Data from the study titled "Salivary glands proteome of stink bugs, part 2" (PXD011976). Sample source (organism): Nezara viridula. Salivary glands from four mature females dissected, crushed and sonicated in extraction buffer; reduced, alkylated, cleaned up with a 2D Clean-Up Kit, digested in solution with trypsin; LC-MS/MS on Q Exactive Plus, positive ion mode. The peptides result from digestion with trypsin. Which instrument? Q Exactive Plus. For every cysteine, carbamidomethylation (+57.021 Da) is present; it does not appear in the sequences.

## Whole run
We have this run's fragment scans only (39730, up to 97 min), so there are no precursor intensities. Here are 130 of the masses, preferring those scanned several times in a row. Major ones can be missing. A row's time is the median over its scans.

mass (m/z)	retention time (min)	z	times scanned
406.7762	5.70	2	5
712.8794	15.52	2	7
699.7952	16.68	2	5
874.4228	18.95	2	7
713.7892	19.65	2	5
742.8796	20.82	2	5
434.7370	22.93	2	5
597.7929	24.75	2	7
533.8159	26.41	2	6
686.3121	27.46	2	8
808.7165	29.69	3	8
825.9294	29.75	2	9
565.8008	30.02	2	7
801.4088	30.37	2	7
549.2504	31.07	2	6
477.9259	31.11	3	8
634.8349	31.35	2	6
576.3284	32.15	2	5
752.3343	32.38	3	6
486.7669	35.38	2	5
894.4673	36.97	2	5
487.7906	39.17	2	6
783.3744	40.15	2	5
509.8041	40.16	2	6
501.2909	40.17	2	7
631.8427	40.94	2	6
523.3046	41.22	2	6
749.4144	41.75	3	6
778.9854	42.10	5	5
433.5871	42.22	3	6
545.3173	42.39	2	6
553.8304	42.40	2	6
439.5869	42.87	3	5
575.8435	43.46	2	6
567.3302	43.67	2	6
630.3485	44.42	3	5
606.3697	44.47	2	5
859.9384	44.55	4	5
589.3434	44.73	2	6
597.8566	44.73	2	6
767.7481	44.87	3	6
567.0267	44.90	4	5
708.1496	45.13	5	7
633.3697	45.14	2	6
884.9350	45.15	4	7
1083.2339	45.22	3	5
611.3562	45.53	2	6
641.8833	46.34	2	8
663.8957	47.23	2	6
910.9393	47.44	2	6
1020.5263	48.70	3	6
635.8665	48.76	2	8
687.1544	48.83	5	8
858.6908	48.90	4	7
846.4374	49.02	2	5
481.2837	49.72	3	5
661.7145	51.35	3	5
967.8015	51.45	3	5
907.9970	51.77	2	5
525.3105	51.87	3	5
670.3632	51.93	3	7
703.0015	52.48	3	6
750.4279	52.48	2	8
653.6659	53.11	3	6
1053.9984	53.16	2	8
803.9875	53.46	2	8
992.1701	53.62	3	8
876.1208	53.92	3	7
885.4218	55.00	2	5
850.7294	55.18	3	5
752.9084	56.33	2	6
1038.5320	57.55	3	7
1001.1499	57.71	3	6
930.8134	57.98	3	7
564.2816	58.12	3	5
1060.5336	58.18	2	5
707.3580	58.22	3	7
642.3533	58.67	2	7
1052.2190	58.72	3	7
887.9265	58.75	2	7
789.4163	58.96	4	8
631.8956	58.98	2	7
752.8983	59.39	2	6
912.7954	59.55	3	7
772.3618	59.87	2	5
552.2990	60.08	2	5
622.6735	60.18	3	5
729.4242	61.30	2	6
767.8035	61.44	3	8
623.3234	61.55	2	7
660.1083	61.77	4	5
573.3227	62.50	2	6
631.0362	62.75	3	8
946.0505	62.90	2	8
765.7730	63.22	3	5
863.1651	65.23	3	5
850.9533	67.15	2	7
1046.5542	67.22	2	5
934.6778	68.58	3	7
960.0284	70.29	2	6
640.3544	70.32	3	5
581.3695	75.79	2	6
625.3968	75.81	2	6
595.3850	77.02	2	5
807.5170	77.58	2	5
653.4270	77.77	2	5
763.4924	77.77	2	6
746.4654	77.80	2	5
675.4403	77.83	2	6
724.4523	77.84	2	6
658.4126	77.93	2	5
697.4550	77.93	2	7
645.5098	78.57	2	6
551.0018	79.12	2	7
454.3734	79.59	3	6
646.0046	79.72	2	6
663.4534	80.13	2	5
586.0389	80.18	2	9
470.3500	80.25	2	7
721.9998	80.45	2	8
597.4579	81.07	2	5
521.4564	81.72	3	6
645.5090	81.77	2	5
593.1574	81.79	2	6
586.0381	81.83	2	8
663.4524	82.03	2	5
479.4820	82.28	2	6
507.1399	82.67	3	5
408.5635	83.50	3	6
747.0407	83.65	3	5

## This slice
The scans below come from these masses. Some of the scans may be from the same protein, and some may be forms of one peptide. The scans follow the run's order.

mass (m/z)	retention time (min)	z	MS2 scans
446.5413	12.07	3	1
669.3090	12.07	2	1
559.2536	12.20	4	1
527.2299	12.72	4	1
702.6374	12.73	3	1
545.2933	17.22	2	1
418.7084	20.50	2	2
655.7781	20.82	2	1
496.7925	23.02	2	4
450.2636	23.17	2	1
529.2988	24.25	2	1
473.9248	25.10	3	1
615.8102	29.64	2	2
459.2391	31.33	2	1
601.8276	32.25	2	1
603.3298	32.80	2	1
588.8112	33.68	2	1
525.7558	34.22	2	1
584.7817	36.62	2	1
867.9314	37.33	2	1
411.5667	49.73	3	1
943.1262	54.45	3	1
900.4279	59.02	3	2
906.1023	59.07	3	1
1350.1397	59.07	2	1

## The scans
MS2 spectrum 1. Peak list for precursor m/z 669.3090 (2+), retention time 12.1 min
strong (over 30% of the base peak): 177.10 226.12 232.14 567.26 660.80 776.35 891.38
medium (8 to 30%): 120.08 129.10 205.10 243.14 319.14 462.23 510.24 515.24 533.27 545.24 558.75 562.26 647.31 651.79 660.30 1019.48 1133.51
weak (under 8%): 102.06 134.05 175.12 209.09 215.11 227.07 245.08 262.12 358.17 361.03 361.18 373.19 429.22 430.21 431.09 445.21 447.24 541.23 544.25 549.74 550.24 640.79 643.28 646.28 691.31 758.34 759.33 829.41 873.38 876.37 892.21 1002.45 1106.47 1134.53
Interpretation: GFNKDENATEGR (confidence 0.99)
Assigned peaks: y1+ at 175.12; y2+ at 232.14; y3+ at 361.18; y4+ at 462.23; y5+ at 533.27; y6+ at 647.31; y7+ at 776.35; y8+ at 891.38; y9+ at 1019.48; y9++ at 510.24; y10+ at 1133.51; y10++ at 567.26; y11++ at 640.79; b2+ at 205.10; b3+ at 319.14; b4+ at 447.24; b5+ at 562.26; b6+ at 691.31; b8+ at 876.37; b10+ at 1106.47; y2-NH3+ at 215.11; y4-NH3+ at 445.21; y7-H2O+ at 758.34; y7-NH3+ at 759.33; y8-H2O+ at 873.38; y9-NH3+ at 1002.45; y10-NH3++ at 558.75; b4-H2O+ at 429.22; b4-NH3+ at 430.21; b5-H2O+ at 544.25; b5-NH3+ at 545.24; a2+ at 177.10; p-H2O++ at 660.30; p-NH3++ at 660.80; int. DE-H2O at 227.07; int. NK at 243.14; int. DE at 245.08; int. FN at 262.12; int. NKD at 358.17; imm E at 102.06; imm F at 120.08

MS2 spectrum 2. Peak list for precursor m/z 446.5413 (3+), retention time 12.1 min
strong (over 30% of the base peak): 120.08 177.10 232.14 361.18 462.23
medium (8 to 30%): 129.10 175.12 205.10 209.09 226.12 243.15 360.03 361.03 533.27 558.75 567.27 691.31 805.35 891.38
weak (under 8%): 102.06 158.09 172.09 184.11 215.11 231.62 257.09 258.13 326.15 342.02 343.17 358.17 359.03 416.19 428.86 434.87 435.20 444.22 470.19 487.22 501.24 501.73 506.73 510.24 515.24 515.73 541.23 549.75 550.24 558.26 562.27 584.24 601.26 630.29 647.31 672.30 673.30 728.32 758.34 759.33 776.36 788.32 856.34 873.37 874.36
Same neutral mass as scan 1, at another charge and at about the same time. Recurring here: scan 1's y3+, y4+, y5+, y6+, y7+, y8+, y9++ and y10++.
Interpretation: GFNKDENATEGR (confidence 0.99)
Assigned peaks: y1+ at 175.12; y2+ at 232.14; y3+ at 361.18; y4+ at 462.23; y4++ at 231.62; y5+ at 533.27; y6+ at 647.31; y7+ at 776.36; y8+ at 891.38; y9++ at 510.24; y10++ at 567.27; b2+ at 205.10; b5+ at 562.27; b6+ at 691.31; b7+ at 805.35; y1-NH3+ at 158.09; y2-NH3+ at 215.11; y3-H2O+ at 343.17; y3-H2O++ at 172.09; y4-H2O+ at 444.22; y5-H2O++ at 258.13; y6-NH3+ at 630.29; y7-H2O+ at 758.34; y7-NH3+ at 759.33; y8-H2O+ at 873.37; y8-NH3+ at 874.36; y9-H2O++ at 501.24; y9-NH3++ at 501.73; y10-H2O++ at 558.26; y10-NH3++ at 558.75; b6-H2O+ at 673.30; b7-NH3+ at 788.32; a2+ at 177.10; int. NK at 243.15; int. NKD at 358.17; int. NKDE at 487.22; imm E at 102.06; imm F at 120.08

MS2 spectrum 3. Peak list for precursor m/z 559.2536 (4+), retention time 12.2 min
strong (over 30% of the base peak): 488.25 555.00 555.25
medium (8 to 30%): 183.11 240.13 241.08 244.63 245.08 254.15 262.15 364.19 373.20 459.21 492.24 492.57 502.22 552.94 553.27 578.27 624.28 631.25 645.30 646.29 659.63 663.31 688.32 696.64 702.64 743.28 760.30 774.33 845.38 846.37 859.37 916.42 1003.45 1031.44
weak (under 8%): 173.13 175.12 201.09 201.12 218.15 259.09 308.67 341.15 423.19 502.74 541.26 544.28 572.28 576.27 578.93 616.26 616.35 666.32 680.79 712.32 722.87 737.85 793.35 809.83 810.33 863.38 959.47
Interpretation: KEEDEEVKDEEEEKPESR (confidence 0.99)
Assigned peaks: y1+ at 175.12; y2+ at 262.15; y4+ at 488.25; y4++ at 244.63; y5+ at 616.35; y5++ at 308.67; y6++ at 373.20; y10++ at 624.28; y11++ at 688.32; y11+++ at 459.21; y12++ at 737.85; y12+++ at 492.24; y14+++ at 578.27; y16+++ at 659.63; y17+++ at 702.64; b4+ at 502.22; b5+ at 631.25; b6+ at 760.30; b7+ at 859.37; b10++ at 616.26; b11++ at 680.79; b13++ at 809.83; y6-H2O++ at 364.19; b2-H2O+ at 240.13; b6-NH3+ at 743.28; p-NH3++++ at 555.00; int. EE-H2O at 241.08; int. ED at 245.08; int. EE at 259.09; p-NH3++++ isotope at 555.25; b13++ isotope at 810.33

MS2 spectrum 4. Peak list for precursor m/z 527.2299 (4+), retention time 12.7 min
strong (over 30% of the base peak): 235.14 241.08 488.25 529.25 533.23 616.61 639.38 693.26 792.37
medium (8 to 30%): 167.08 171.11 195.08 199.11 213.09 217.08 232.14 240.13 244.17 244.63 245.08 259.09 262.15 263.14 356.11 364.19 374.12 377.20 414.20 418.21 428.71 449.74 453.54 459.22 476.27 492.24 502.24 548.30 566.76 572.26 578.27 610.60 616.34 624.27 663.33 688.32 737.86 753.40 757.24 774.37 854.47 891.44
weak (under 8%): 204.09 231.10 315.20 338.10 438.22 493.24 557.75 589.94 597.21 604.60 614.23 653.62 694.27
Against scan 3, the neutral mass is about 128.09 Da lighter. Recurring here: that scan's y4++, y5+, y10++, y11++, y11+++, y12++, y12+++ and y14+++. Moved by the same mass: that scan's b4+ to 374.12 (b3+ here).
Interpretation: EEDEEVKDEEEEKPESR (confidence 0.99)
Assigned peaks: y2+ at 262.15; y4+ at 488.25; y4++ at 244.63; y5+ at 616.34; y8++ at 502.24; y9++ at 566.76; y10++ at 624.27; y11++ at 688.32; y11+++ at 459.22; y12++ at 737.86; y12+++ at 492.24; y14+++ at 578.27; y15+++ at 616.61; b2+ at 259.09; b3+ at 374.12; y6-H2O++ at 364.19; y7-H2O++ at 428.71; y8-H2O++ at 493.24; y9-H2O++ at 557.75; b2-H2O+ at 241.08; b3-H2O+ at 356.11; a2+ at 231.10
Probable second peptide in the scan: YVEDNSTVK, charge 2, m/z 527.76; its peaks: b2+ at 263.14; y5+ at 548.30; y6+ at 663.33; y7+ at 792.37; y8+ at 891.44

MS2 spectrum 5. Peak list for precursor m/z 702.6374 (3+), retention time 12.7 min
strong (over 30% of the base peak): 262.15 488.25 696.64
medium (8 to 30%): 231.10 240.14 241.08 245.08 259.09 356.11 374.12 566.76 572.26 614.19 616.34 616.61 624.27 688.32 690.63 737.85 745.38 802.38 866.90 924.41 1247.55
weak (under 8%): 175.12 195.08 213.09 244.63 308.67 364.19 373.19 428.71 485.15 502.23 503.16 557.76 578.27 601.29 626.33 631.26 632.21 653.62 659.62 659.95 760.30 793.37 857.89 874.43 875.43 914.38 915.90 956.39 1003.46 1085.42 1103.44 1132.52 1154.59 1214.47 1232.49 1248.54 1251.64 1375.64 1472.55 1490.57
Same neutral mass as scan 4, at another charge and at about the same time. Shared peaks include that scan's y4++, y5+, y9++, y10++, y11++, y12++, y14+++ and y15+++.
Interpretation: EEDEEVKDEEEEKPESR (confidence 0.99)
Assigned peaks: y1+ at 175.12; y2+ at 262.15; y4+ at 488.25; y4++ at 244.63; y5+ at 616.34; y5++ at 308.67; y6+ at 745.38; y6++ at 373.19; y7+ at 874.43; y8+ at 1003.46; y9+ at 1132.52; y9++ at 566.76; y10+ at 1247.55; y10++ at 624.27; y11+ at 1375.64; y11++ at 688.32; y12++ at 737.85; y13++ at 802.38; y14++ at 866.90; y14+++ at 578.27; y15++ at 924.41; y15+++ at 616.61; y16+++ at 659.62; b2+ at 259.09; b3+ at 374.12; b4+ at 503.16; b5+ at 632.21; b9+ at 1103.44; b10+ at 1232.49; b12+ at 1490.57; y6-H2O++ at 364.19; y7-H2O++ at 428.71; y9-H2O++ at 557.76; y13-H2O++ at 793.37; y14-H2O++ at 857.89; y15-NH3++ at 915.90; b2-H2O+ at 241.08; b3-H2O+ at 356.11; b4-H2O+ at 485.15; b5-H2O+ at 614.19; b8-H2O+ at 956.39; b9-H2O+ at 1085.42; b10-H2O+ at 1214.47; b12-H2O+ at 1472.55; a2+ at 231.10; p-H2O+++ at 696.64; int. ED at 245.08; y16+++ isotope at 659.95

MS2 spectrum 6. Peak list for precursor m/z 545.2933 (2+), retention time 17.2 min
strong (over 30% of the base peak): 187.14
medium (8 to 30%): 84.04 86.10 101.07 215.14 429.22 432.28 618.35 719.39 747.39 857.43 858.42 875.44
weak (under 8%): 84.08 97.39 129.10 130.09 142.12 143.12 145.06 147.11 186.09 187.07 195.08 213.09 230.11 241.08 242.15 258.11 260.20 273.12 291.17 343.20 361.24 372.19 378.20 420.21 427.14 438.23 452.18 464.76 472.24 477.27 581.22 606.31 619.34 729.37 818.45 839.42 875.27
Interpretation: TIQEGEATLK (confidence 0.99)
Assigned peaks: y1+ at 147.11; y2+ at 260.20; y3+ at 361.24; y4+ at 432.28; y6+ at 618.35; y7+ at 747.39; y8+ at 875.44; y8++ at 438.23; b2+ at 215.14; b3+ at 343.20; b4+ at 472.24; y1-H2O+ at 129.10; y1-NH3+ at 130.09; y7-H2O+ at 729.37; y8-H2O+ at 857.43; y8-NH3+ at 858.42; y8-H2O++ at 429.22; a2+ at 187.14; int. EG at 187.07; int. QE-CO at 230.11; int. IQ at 242.15; int. QE at 258.11; imm E-H2O at 84.04; imm K-NH3 at 84.08; imm L/I at 86.10; imm Q at 101.07
Probable second peptide in the scan: SGQVLEVSGSK, charge 2, m/z 545.79; its peaks: b2+ at 145.06; b3+ at 273.12; y3+ at 291.17; b4+ at 372.19; y4+ at 378.20; y5+ at 477.27; y6+ at 606.31; y7+ at 719.39

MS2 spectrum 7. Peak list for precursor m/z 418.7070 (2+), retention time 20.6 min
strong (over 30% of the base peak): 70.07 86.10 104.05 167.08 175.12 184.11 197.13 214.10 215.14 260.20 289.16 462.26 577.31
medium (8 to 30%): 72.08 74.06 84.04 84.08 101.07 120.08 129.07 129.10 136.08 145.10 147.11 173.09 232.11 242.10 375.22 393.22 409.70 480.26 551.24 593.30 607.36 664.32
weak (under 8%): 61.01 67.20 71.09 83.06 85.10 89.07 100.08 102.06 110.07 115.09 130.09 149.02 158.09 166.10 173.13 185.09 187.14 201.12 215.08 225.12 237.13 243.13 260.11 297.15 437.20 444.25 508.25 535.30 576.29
Interpretation: QMPSAFR (confidence 0.95)
Assigned peaks: y1+ at 175.12; y3+ at 393.22; y4+ at 480.26; y5+ at 577.31; y5++ at 289.16; b2+ at 260.11; y1-NH3+ at 158.09; b2-H2O+ at 242.10; a1+ at 101.07; a2+ at 232.11; p-H2O++ at 409.70; imm P at 70.07; imm Q-NH3 at 84.04; imm M at 104.05; imm F at 120.08

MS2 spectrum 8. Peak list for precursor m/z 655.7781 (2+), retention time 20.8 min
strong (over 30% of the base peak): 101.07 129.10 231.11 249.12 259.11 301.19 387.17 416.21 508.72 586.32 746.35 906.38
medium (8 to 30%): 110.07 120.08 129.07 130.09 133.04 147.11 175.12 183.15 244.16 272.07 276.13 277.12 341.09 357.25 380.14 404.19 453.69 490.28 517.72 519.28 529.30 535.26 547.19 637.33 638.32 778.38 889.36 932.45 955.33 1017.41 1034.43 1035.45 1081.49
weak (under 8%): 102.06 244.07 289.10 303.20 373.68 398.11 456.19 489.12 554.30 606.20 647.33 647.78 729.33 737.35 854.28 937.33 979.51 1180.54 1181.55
Interpretation: EFQCCGIDGPK (confidence 0.99)
Assigned peaks: y1+ at 147.11; y2+ at 244.16; y3+ at 301.19; y4+ at 416.21; y5+ at 529.30; y6+ at 586.32; y7+ at 746.35; y7++ at 373.68; y8+ at 906.38; y8++ at 453.69; y9+ at 1034.43; y9++ at 517.72; b2+ at 277.12; y1-H2O+ at 129.10; y1-NH3+ at 130.09; y7-NH3+ at 729.33; y9-NH3+ at 1017.41; y9-H2O++ at 508.72; b2-H2O+ at 259.11; b3-H2O+ at 387.17; b4-H2O+ at 547.19; a1+ at 102.06; a2+ at 249.12; int. FQ at 276.13; int. QC at 289.10; imm Q at 101.07; imm F at 120.08; imm C(cam) at 133.04

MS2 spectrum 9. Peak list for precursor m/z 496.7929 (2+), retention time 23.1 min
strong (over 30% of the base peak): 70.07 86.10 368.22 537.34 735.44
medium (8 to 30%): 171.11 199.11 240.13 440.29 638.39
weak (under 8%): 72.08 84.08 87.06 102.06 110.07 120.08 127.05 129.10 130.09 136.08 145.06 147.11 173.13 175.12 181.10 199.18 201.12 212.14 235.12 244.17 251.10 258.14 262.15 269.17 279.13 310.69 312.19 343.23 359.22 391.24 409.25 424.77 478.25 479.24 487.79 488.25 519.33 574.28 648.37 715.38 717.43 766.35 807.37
Interpretation: GSLPTPPPVK (confidence 0.99)
Assigned peaks: y1+ at 147.11; y3+ at 343.23; y4+ at 440.29; y5+ at 537.34; y5++ at 269.17; y6+ at 638.39; y7+ at 735.44; y7++ at 368.22; y8++ at 424.77; b2+ at 145.06; b3+ at 258.14; y1-H2O+ at 129.10; y1-NH3+ at 130.09; y6-H2O++ at 310.69; y7-H2O+ at 717.43; y7-H2O++ at 359.22; b2-H2O+ at 127.05; b3-H2O+ at 240.13; p-H2O++ at 487.79; int. PT-CO at 171.11; int. SL-CO at 173.13; int. PT-H2O at 181.10; int. PT at 199.11; int. SL at 201.12; int. LPT at 312.19; int. PPPV at 391.24; int. LPTP at 409.25; imm P at 70.07; imm V at 72.08; imm K-NH3 at 84.08; imm L/I at 86.10

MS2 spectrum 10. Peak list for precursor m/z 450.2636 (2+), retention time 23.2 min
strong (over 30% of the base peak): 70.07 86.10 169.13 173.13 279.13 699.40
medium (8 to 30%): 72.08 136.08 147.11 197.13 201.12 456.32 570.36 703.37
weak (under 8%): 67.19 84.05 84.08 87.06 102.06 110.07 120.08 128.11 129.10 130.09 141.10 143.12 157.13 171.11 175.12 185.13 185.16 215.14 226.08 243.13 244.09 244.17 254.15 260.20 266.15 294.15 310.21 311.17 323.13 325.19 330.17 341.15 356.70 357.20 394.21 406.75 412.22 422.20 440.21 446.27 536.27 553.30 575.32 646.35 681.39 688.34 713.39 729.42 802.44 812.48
Interpretation: SLENPVLK (confidence 0.99)
Assigned peaks: y1+ at 147.11; y2+ at 260.20; y4+ at 456.32; y5+ at 570.36; y6+ at 699.40; y7+ at 812.48; y7++ at 406.75; b2+ at 201.12; b3+ at 330.17; y1-H2O+ at 129.10; y1-NH3+ at 130.09; y6-H2O+ at 681.39; a2+ at 173.13; int. PV-CO at 169.13; int. PV at 197.13; int. LE-CO at 215.14; int. EN-H2O at 226.08; int. LE at 243.13; int. EN at 244.09; int. PVL at 310.21; int. NPV at 311.17; int. ENP-H2O at 323.13; int. ENP at 341.15; int. ENPV at 440.21; imm P at 70.07; imm V at 72.08; imm E-H2O at 84.05; imm K-NH3 at 84.08; imm L/I at 86.10; imm N at 87.06; imm E at 102.06

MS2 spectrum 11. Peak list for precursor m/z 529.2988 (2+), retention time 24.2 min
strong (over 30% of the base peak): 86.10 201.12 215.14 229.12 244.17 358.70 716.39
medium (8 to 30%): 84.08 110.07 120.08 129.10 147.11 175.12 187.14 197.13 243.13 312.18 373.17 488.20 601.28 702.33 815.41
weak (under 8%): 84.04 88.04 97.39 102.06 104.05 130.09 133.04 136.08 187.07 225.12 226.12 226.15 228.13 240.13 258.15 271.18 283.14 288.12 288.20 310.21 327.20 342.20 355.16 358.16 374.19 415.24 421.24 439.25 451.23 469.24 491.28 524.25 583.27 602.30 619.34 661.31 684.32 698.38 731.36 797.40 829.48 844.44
Interpretation: DLLPQGSVTK (confidence 0.99)
Assigned peaks: y1+ at 147.11; y5+ at 491.28; y6+ at 619.34; y7+ at 716.39; y7++ at 358.70; y8+ at 829.48; y8++ at 415.24; b2+ at 229.12; b3+ at 342.20; b4+ at 439.25; y1-H2O+ at 129.10; y1-NH3+ at 130.09; y7-H2O+ at 698.38; b4-H2O+ at 421.24; a1+ at 88.04; a2+ at 201.12; int. PQ at 226.12; int. PQG at 283.14; int. PQGSV at 469.24; imm Q-NH3 at 84.04; imm K-NH3 at 84.08; imm L/I at 86.10

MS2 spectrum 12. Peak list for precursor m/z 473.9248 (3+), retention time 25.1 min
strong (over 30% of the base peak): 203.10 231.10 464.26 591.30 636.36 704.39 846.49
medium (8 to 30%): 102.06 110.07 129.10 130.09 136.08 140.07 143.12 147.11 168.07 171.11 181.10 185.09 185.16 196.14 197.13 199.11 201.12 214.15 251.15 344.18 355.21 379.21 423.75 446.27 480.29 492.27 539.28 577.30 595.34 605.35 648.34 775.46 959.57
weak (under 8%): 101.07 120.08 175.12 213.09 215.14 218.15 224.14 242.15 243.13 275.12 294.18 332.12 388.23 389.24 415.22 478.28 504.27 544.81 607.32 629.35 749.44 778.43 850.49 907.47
Interpretation: TETEIAAVLHHAK (confidence 0.99)
Assigned peaks: y1+ at 147.11; y2+ at 218.15; y3+ at 355.21; y4+ at 492.27; y5+ at 605.35; y7+ at 775.46; y7++ at 388.23; y8+ at 846.49; y8++ at 423.75; y9+ at 959.57; y9++ at 480.29; y10++ at 544.81; y11++ at 595.34; b2+ at 231.10; y1-H2O+ at 129.10; y1-NH3+ at 130.09; y2-NH3+ at 201.12; b2-H2O+ at 213.09; a2+ at 203.10; int. AV-CO at 143.12; int. AV at 171.11; int. EI-CO at 215.14; int. AAV at 242.15; int. EI at 243.13; int. HH at 275.12; int. TEI at 344.18; int. TEIA at 415.22; imm E at 102.06; imm H at 110.07
Probable second peptide in the scan: LHQVEYAMEAVK, charge 3, m/z 473.24; its peaks: b2+ at 251.15; b3+ at 379.21; b4+ at 478.28; y5+ at 577.30; b5+ at 607.32; y6+ at 648.34

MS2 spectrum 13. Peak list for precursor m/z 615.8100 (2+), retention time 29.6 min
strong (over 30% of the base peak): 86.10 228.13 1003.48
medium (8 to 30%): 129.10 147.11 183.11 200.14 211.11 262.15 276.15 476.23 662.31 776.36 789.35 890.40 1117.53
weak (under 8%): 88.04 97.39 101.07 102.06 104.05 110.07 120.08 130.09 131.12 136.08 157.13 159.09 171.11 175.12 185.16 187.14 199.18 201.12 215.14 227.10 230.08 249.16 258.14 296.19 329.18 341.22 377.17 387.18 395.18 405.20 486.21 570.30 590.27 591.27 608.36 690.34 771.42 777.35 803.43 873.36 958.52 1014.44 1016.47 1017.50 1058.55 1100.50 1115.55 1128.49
Interpretation: ININNWAEEK (confidence 0.99)
Assigned peaks: y1+ at 147.11; y2+ at 276.15; y3+ at 405.20; y4+ at 476.23; y5+ at 662.31; y6+ at 776.36; y7+ at 890.40; y8+ at 1003.48; y9+ at 1117.53; b2+ at 228.13; b3+ at 341.22; y1-H2O+ at 129.10; y1-NH3+ at 130.09; y2-H2O+ at 258.14; y3-H2O+ at 387.18; y9-NH3+ at 1100.50; b2-NH3+ at 211.11; a2+ at 200.14; int. NNWA at 486.21; imm L/I at 86.10; imm E at 102.06; imm W at 159.09

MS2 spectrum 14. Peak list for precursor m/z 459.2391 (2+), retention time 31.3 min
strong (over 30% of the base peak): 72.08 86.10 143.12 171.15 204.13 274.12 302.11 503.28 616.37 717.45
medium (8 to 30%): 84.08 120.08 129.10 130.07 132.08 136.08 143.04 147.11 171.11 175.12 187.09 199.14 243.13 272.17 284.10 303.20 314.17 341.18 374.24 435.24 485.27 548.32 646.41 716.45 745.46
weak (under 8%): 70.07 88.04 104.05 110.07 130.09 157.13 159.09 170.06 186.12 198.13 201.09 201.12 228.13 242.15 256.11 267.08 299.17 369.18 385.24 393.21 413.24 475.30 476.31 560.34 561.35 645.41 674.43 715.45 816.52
Interpretation: DWIEAVGK (confidence 0.99)
Assigned peaks: y1+ at 147.11; y2+ at 204.13; y3+ at 303.20; y4+ at 374.24; y5+ at 503.28; y6+ at 616.37; b2+ at 302.11; y1-H2O+ at 129.10; y1-NH3+ at 130.09; y2-H2O+ at 186.12; y5-H2O+ at 485.27; y7-NH3++ at 393.21; b2-H2O+ at 284.10; a1+ at 88.04; a2+ at 274.12; int. AV-CO at 143.12; int. AV at 171.11; int. EA at 201.09; int. AVG at 228.13; int. IE at 243.13; int. IEA at 314.17; int. IEAV at 413.24; imm V at 72.08; imm K-NH3 at 84.08; imm L/I at 86.10; imm W at 159.09

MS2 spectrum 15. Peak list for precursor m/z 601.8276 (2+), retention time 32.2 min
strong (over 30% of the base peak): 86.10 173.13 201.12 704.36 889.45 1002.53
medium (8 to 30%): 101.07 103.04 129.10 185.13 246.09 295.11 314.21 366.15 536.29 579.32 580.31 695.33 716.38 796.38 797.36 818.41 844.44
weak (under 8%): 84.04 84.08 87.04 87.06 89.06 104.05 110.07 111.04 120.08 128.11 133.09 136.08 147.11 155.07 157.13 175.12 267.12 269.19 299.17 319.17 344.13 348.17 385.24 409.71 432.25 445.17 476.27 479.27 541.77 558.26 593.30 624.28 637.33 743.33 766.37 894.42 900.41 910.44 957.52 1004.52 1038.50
Interpretation: TVIANPMDTIK (confidence 0.99)
Assigned peaks: y1+ at 147.11; y4+ at 476.27; y6+ at 704.36; y7+ at 818.41; y7++ at 409.71; y8+ at 889.45; y9+ at 1002.53; b2+ at 201.12; b3+ at 314.21; b4+ at 385.24; y1-H2O+ at 129.10; a2+ at 173.13; int. IA-CO at 157.13; int. IA at 185.13; int. IAN at 299.17; int. PMD at 344.13; int. PMDT at 445.17; int. PMDTI at 558.26; imm K-NH3 at 84.08; imm L/I at 86.10; imm N at 87.06; imm M at 104.05
Probable second peptide in the scan: HWSVNAAQICTYTPR, charge 3, m/z 601.96; its peaks: y1+ at 175.12; y4+ at 536.29; b5+ at 624.28; y5+ at 637.33; b6+ at 695.33; b7+ at 766.37; y6+ at 797.36; b8+ at 894.42; y7+ at 910.44; y8+ at 1038.50

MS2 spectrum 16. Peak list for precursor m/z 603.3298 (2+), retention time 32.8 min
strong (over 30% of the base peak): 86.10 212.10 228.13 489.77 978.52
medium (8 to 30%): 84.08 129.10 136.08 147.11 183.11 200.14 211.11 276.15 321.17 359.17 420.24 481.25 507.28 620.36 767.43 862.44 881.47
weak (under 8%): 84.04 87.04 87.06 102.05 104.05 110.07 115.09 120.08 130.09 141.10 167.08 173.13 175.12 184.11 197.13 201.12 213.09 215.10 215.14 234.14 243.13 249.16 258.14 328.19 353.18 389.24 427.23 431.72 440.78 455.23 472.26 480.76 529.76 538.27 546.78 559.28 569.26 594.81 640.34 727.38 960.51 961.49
Interpretation: LNPNFLSVSSK (confidence 0.99)
Assigned peaks: y1+ at 147.11; y2+ at 234.14; y3+ at 321.17; y4+ at 420.24; y5+ at 507.28; y6+ at 620.36; y7+ at 767.43; y8+ at 881.47; y9+ at 978.52; y9++ at 489.77; y10++ at 546.78; b2+ at 228.13; y1-H2O+ at 129.10; y1-NH3+ at 130.09; y9-H2O+ at 960.51; y9-NH3+ at 961.49; y9-H2O++ at 480.76; y9-NH3++ at 481.25; y10-NH3++ at 538.27; b2-NH3+ at 211.11; b5-NH3+ at 569.26; a2+ at 200.14; p-NH3++ at 594.81; int. LS-CO at 173.13; int. LS-H2O at 183.11; int. NP-CO at 184.11; int. LS at 201.12; int. NP at 212.10; int. PNF at 359.17; int. PNFL at 472.26; int. PNFLS at 559.28; imm K-NH3 at 84.08; imm L/I at 86.10; imm N at 87.06; imm F at 120.08

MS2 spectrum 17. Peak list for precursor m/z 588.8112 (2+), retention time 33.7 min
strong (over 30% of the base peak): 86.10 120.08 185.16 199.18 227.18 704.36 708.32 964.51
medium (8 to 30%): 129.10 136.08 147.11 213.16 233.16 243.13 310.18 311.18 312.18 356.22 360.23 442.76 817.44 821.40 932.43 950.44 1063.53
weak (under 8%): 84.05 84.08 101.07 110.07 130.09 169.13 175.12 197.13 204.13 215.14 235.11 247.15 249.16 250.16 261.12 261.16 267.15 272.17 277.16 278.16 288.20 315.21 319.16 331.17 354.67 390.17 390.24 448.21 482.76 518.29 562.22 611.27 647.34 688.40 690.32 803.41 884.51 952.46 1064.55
Interpretation: ILELPYEGDK (confidence 0.99)
Assigned peaks: y1+ at 147.11; y3+ at 319.16; y4+ at 448.21; y5+ at 611.27; y6+ at 708.32; y6++ at 354.67; y7+ at 821.40; y8+ at 950.44; y9+ at 1063.53; b2+ at 227.18; b3+ at 356.22; y1-H2O+ at 129.10; y1-NH3+ at 130.09; y8-H2O+ at 932.43; a2+ at 199.18; int. LE-CO at 215.14; int. LE at 243.13; int. PY at 261.12; int. PYE at 390.17; int. PYEGD at 562.22; imm E-H2O at 84.05; imm K-NH3 at 84.08; imm L/I at 86.10; imm Y at 136.08
Probable second peptide in the scan: LVFLGEQSVGK, charge 2, m/z 588.84; its peaks: y2+ at 204.13; b2+ at 213.16; b3+ at 360.23; y4+ at 390.24; y5+ at 518.29; y6+ at 647.34; y7+ at 704.36; y8+ at 817.44; y9+ at 964.51

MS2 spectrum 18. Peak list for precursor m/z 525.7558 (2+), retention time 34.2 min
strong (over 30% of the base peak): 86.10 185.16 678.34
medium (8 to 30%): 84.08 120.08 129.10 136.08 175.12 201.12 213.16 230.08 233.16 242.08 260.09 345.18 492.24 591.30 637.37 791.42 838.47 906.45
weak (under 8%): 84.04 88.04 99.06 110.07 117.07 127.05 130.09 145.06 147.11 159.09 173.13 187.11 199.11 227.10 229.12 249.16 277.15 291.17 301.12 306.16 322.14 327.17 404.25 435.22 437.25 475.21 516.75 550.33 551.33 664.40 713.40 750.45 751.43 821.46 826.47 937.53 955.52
Interpretation: GSDISVWMR (confidence 0.99)
Assigned peaks: y1+ at 175.12; y2+ at 306.16; y3+ at 492.24; y4+ at 591.30; y5+ at 678.34; y6+ at 791.42; y7+ at 906.45; b2+ at 145.06; b3+ at 260.09; y3-NH3+ at 475.21; b2-H2O+ at 127.05; b3-H2O+ at 242.08; a2+ at 117.07; p-H2O++ at 516.75; int. IS-CO at 173.13; int. SV at 187.11; int. IS at 201.12; int. DI at 229.12; imm L/I at 86.10; imm D at 88.04; imm W at 159.09
Probable second peptide in the scan: IVSSFLIGSK, charge 2, m/z 525.81; its peaks: y1+ at 147.11; b2+ at 213.16; y3+ at 291.17; y4+ at 404.25; y6+ at 664.40; y7+ at 751.43; y8+ at 838.47; y9+ at 937.53

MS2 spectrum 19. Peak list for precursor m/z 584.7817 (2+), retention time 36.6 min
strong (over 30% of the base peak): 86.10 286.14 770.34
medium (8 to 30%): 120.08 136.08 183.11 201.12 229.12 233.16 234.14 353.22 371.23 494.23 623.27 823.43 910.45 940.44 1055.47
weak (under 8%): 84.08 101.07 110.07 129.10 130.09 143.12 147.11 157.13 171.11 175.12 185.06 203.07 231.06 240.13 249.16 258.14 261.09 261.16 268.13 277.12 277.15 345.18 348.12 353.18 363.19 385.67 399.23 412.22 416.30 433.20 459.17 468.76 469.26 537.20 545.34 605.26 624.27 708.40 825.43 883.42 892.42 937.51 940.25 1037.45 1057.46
Interpretation: LDGLFEMESK (confidence 0.99)
Assigned peaks: y1+ at 147.11; y2+ at 234.14; y3+ at 363.19; y4+ at 494.23; y5+ at 623.27; y6+ at 770.34; y6++ at 385.67; y7+ at 883.42; y8+ at 940.44; y9+ at 1055.47; b2+ at 229.12; b3+ at 286.14; b4+ at 399.23; y1-H2O+ at 129.10; y1-NH3+ at 130.09; y3-H2O+ at 345.18; y5-H2O+ at 605.26; y7-H2O++ at 433.20; y9-H2O+ at 1037.45; b3-H2O+ at 268.13; a2+ at 201.12; a3+ at 258.14; a4+ at 371.23; int. GL-CO at 143.12; int. GL at 171.11; int. LF-CO at 233.16; int. EM at 261.09; int. LF at 261.16; int. FE at 277.12; int. MES at 348.12; int. FEME at 537.20; imm K-NH3 at 84.08; imm L/I at 86.10; imm F at 120.08

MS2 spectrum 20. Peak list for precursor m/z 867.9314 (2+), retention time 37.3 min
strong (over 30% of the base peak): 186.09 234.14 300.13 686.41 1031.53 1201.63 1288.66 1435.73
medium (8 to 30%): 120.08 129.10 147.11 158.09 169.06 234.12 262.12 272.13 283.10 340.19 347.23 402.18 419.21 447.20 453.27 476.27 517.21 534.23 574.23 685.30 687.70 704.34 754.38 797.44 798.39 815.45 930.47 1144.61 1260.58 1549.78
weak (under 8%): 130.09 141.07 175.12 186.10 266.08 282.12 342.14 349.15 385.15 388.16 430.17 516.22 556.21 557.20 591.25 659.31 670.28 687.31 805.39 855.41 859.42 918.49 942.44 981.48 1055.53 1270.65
Interpretation: NANFSGITDEPLEISK (confidence 0.99)
Assigned peaks: y1+ at 147.11; y2+ at 234.14; y3+ at 347.23; y4+ at 476.27; y6+ at 686.41; y7+ at 815.45; y8+ at 930.47; y9+ at 1031.53; y10+ at 1144.61; y11+ at 1201.63; y12+ at 1288.66; y13+ at 1435.73; y14+ at 1549.78; b2+ at 186.09; b3+ at 300.13; b4+ at 447.20; b5+ at 534.23; b6+ at 591.25; b7+ at 704.34; b8+ at 805.39; y1-H2O+ at 129.10; y1-NH3+ at 130.09; y7-H2O+ at 797.44; y12-H2O+ at 1270.65; b2-NH3+ at 169.06; b3-H2O+ at 282.12; b3-NH3+ at 283.10; b4-NH3+ at 430.17; b5-H2O+ at 516.22; b5-NH3+ at 517.21; b6-NH3+ at 574.23; b7-NH3+ at 687.31; a2+ at 158.09; a3+ at 272.13; a4+ at 419.21; p-NH3++ at 859.42; int. NF-CO at 234.12; int. NF at 262.12; int. EPL at 340.19; int. NFS at 349.15; int. PLEI at 453.27; imm F at 120.08

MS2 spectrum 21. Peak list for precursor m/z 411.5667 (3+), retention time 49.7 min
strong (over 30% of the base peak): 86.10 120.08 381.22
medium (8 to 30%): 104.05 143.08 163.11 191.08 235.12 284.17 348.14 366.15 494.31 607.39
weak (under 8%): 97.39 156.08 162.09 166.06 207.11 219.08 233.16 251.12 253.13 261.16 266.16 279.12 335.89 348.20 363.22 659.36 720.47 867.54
Interpretation: FSMFILLPHK (confidence 0.99)
Assigned peaks: y2+ at 284.17; y3+ at 381.22; y4+ at 494.31; y5+ at 607.39; y6+ at 720.47; y7+ at 867.54; b3+ at 366.15; y2-H2O+ at 266.16; y3-H2O+ at 363.22; b3-H2O+ at 348.14; a2+ at 207.11; int. SM-CO at 191.08; int. SM at 219.08; int. FI-CO at 233.16; int. PH at 235.12; int. MF-CO at 251.12; int. FI at 261.16; int. MF at 279.12; imm L/I at 86.10; imm M at 104.05; imm F at 120.08

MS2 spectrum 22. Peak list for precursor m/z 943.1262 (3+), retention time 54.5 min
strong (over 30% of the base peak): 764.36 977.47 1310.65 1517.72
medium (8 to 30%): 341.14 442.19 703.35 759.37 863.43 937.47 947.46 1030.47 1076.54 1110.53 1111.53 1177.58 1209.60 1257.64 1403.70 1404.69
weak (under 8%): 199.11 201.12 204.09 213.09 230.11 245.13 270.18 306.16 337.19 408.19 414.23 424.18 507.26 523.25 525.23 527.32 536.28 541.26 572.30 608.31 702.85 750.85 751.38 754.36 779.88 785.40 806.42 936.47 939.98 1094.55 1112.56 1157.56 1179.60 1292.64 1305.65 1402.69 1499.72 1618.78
Interpretation: KNTIDMPFYVTPDQTVNVPMMVMR (confidence 0.99)
Assigned peaks: y2+ at 306.16; y6+ at 764.36; y7+ at 863.43; y8+ at 977.47; y9+ at 1076.54; y10+ at 1177.58; y11+ at 1305.65; y13+ at 1517.72; y13++ at 759.37; y14+ at 1618.78; b5+ at 572.30; b6+ at 703.35; b8+ at 947.46; b9+ at 1110.53; b10+ at 1209.60; b11+ at 1310.65; y13-H2O+ at 1499.72; y13-NH3++ at 750.85; b11-H2O+ at 1292.64; p-NH3+++ at 937.47; int. TP at 199.11; int. VT at 201.12; int. PD at 213.09; int. QT at 230.11; int. PF at 245.13; int. PDQ at 341.14; int. PFY at 408.19; int. TVNV at 414.23; int. TPDQ at 442.19; int. PFYV at 507.26; int. PDQTV at 541.26; int. PFYVT at 608.31; b9+ isotope at 1111.53

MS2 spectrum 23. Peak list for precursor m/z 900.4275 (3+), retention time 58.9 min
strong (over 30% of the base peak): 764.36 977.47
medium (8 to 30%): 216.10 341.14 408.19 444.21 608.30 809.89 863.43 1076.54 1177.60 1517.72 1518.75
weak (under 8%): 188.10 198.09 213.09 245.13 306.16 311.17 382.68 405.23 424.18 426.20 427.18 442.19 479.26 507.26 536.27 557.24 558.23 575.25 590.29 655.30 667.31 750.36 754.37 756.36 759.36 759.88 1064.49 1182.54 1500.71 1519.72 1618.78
Against scan 22, the neutral mass is about 128.10 Da lighter. Recurring here: that scan's y6+, y7+, y8+, y9+, y10+, y13+, y13++ and y14+. Shifted by that mass: scan 22's b5+ to 444.21 (b4+ here), b6+ to 575.25 (b5+ here), b11+ to 1182.54 (b10+ here).
Interpretation: NTIDMPFYVTPDQTVNVPMMVMR (confidence 0.99)
Assigned peaks: y2+ at 306.16; y3+ at 405.23; y4+ at 536.27; y5+ at 667.31; y6+ at 764.36; y6++ at 382.68; y7+ at 863.43; y8+ at 977.47; y9+ at 1076.54; y10+ at 1177.60; y13+ at 1517.72; y13++ at 759.36; y14+ at 1618.78; y14++ at 809.89; b2+ at 216.10; b4+ at 444.21; b5+ at 575.25; b10+ at 1182.54; y13-H2O++ at 750.36; b2-H2O+ at 198.09; b3-H2O+ at 311.17; b4-H2O+ at 426.20; b4-NH3+ at 427.18; b5-H2O+ at 557.24; a2+ at 188.10; int. PD at 213.09; int. PF at 245.13; int. PDQ at 341.14; int. PFY at 408.19; int. TPDQ at 442.19; int. PFYV at 507.26; int. PFYVT at 608.30; int. PDQTVN at 655.30

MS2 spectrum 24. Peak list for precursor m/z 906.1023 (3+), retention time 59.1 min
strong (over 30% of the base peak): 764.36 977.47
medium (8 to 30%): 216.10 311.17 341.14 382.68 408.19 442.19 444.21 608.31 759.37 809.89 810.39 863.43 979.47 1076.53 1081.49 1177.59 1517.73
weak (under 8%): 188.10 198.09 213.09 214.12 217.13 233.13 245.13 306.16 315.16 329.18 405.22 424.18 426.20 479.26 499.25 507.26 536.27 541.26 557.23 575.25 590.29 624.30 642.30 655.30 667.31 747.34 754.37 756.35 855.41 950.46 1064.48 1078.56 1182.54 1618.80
Interpretation: NTIDMP(ox)FYVTPDQTVNVPMMVMR at M+1 (confidence 0.50) / NTIDM(ox)PFYVTPDQTVNVPMMVMR at M+1 (confidence 0.35)
Assigned peaks under the best match: y2+ at 306.16; y3+ at 405.22; y4+ at 536.27; y5+ at 667.31; y6+ at 764.36; y6++ at 382.68; y7+ at 863.43; y8+ at 977.47; y9+ at 1076.53; y10+ at 1177.59; y13+ at 1517.73; y13++ at 759.37; y14+ at 1618.80; y14++ at 809.89; b2+ at 216.10; b3+ at 329.18; b4+ at 444.21; b5+ at 575.25; y6-NH3+ at 747.34; b2-H2O+ at 198.09; b3-H2O+ at 311.17; b4-H2O+ at 426.20; b5-H2O+ at 557.23; a2+ at 188.10; int. PD at 213.09; int. VN at 214.12; int. TVN at 315.16; int. PDQ at 341.14; int. TPDQ at 442.19; int. PDQTV at 541.26; int. P(ox)FYVT at 624.30; int. PDQTVN at 655.30; y14++ isotope at 810.39

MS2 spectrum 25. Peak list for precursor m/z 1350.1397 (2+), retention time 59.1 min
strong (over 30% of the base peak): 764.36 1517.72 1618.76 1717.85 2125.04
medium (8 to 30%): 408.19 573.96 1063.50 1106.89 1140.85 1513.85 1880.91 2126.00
The same neutral mass as scan 23, at another charge and at about the same time. Recurring here: that scan's y6+, y13+ and y14+.
Interpretation: NTIDMPFYVTPDQTVNVPMMVMR (confidence 0.90)
Assigned peaks: y6+ at 764.36; y13+ at 1517.72; y14+ at 1618.76; y15+ at 1717.85; y16+ at 1880.91; y18+ at 2125.04; b9-H2O+ at 1063.50; int. PFY at 408.19

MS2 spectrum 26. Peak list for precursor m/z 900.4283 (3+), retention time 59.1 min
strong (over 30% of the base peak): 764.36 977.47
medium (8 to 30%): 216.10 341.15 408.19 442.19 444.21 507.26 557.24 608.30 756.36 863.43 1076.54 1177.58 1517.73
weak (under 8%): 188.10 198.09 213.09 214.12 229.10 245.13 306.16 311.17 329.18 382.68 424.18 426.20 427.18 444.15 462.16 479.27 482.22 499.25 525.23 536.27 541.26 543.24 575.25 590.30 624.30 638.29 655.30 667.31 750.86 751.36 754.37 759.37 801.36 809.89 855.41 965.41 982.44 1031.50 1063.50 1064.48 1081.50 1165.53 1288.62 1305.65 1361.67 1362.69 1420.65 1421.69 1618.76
The same neutral mass as scan 25, in a different charge state and at about the same time. Shared peaks include that scan's y6+, y13+ and y14+.
Interpretation: NTIDMPFYVTPDQTVNVPMMVMR (confidence 0.99)
Assigned peaks: y2+ at 306.16; y4+ at 536.27; y5+ at 667.31; y6+ at 764.36; y6++ at 382.68; y7+ at 863.43; y8+ at 977.47; y9+ at 1076.54; y10+ at 1177.58; y11+ at 1305.65; y13+ at 1517.73; y13++ at 759.37; y14+ at 1618.76; y14++ at 809.89; b2+ at 216.10; b3+ at 329.18; b4+ at 444.21; b5+ at 575.25; b8+ at 982.44; b9+ at 1081.50; y11-NH3+ at 1288.62; y13-NH3++ at 750.86; b2-H2O+ at 198.09; b3-H2O+ at 311.17; b4-H2O+ at 426.20; b4-NH3+ at 427.18; b5-H2O+ at 557.24; b7-H2O+ at 801.36; b8-NH3+ at 965.41; b9-H2O+ at 1063.50; b9-NH3+ at 1064.48; b10-NH3+ at 1165.53; a2+ at 188.10; int. PD at 213.09; int. VN at 214.12; int. MP at 229.10; int. PF at 245.13; int. PDQ at 341.15; int. PFY at 408.19; int. TPDQ at 442.19; int. PDQTV at 541.26; int. PFYVT at 608.30; int. PDQTVN at 655.30; y13-NH3++ isotope at 751.36

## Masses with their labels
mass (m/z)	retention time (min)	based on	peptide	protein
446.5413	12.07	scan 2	GFNKDENATEGR	Uncharacterized protein (A0A9P0EGU0)
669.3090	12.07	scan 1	GFNKDENATEGR	Uncharacterized protein (A0A9P0EGU0)
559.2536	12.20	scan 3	KEEDEEVKDEEEEKPESR	Uncharacterized protein (A0A9P0EGU0)
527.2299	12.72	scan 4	EEDEEVKDEEEEKPESR	Uncharacterized protein (A0A9P0EGU0)
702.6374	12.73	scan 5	EEDEEVKDEEEEKPESR	Uncharacterized protein (A0A9P0EGU0)
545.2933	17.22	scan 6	TIQEGEATLK	Uncharacterized protein (A0A9P0EGU0)
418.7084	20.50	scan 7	QMPSAFR	Serpin domain-containing protein (A0A9P0H7T5)
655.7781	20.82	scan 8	EFQCCGIDGPK	Tetraspanin (A0A9P0MP92)
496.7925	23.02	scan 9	GSLPTPPPVK	Uncharacterized protein (A0A9P0EGU0)
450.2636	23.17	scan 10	SLENPVLK	Serpin domain-containing protein (A0A9P0H7T5)
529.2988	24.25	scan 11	DLLPQGSVTK	Serpin domain-containing protein (A0A9P0H7T5)
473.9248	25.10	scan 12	TETEIAAVLHHAK	Serpin domain-containing protein (A0A9P0H7T5)
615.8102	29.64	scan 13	ININNWAEEK	Serpin domain-containing protein (A0A9P0H7T5)
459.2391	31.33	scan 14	DWIEAVGK	Tetraspanin (A0A9P0MP92)
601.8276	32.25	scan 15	TVIANPMDTIK	UDP-galactose transporter (A0A9P0E7T4)
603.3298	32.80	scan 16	LNPNFLSVSSK	Serpin domain-containing protein (A0A9P0H7T5)
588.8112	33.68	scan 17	ILELPYEGDK	Serpin domain-containing protein (A0A9P0H7T5)
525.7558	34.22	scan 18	GSDISVWMR	UDP-galactose transporter (A0A9P0E7T4)
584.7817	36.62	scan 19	LDGLFEMESK	Serpin domain-containing protein (A0A9P0H7T5)
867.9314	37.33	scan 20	NANFSGITDEPLEISK	Serpin domain-containing protein (A0A9P0H7T5)
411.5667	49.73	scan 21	FSMFILLPHK	Serpin domain-containing protein (A0A9P0H7T5)
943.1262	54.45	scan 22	KNTIDMPFYVTPDQTVNVPMMVMR	Serpin domain-containing protein (A0A9P0H7T5)
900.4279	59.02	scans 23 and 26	NTIDMPFYVTPDQTVNVPMMVMR	Serpin domain-containing protein (A0A9P0H7T5)
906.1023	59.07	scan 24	NTIDMP(ox)FYVTPDQTVNVPMMVMR at M+1 (site uncertain)	Serpin domain-containing protein (A0A9P0H7T5)
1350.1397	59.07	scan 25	NTIDMPFYVTPDQTVNVPMMVMR	Serpin domain-containing protein (A0A9P0H7T5)

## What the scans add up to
- Scans 1, 2, 3, 4, 5, 6 and 9: 5 peptides of Uncharacterized protein (NEZAVI_LOCUS5356, A0A9P0EGU0). These scans cover residues 43-64, 73-82 and 99-116 of its 192 residues.
- Scans 7, 10, 11, 12, 13, 16, 17, 19, 20, 21, 22, 23, 24, 25 and 26: 12 peptides of Serpin domain-containing protein (NEZAVI_LOCUS7016, A0A9P0H7T5). These scans cover residues 87-99, 114-121, 134-144, 164-173, 180-189, 212-235, 251-280 and 320-342 of its 411 residues.
- Scans 8 and 14: 2 peptides of Tetraspanin (NEZAVI_LOCUS9142, A0A9P0MP92). These scans cover residues 142-160 of its 237 residues.
- Scans 15 and 18: 2 peptides of UDP-galactose transporter (NEZAVI_LOCUS3263, A0A9P0E7T4). These scans cover residues 115-125 and 240-248 of its 371 residues.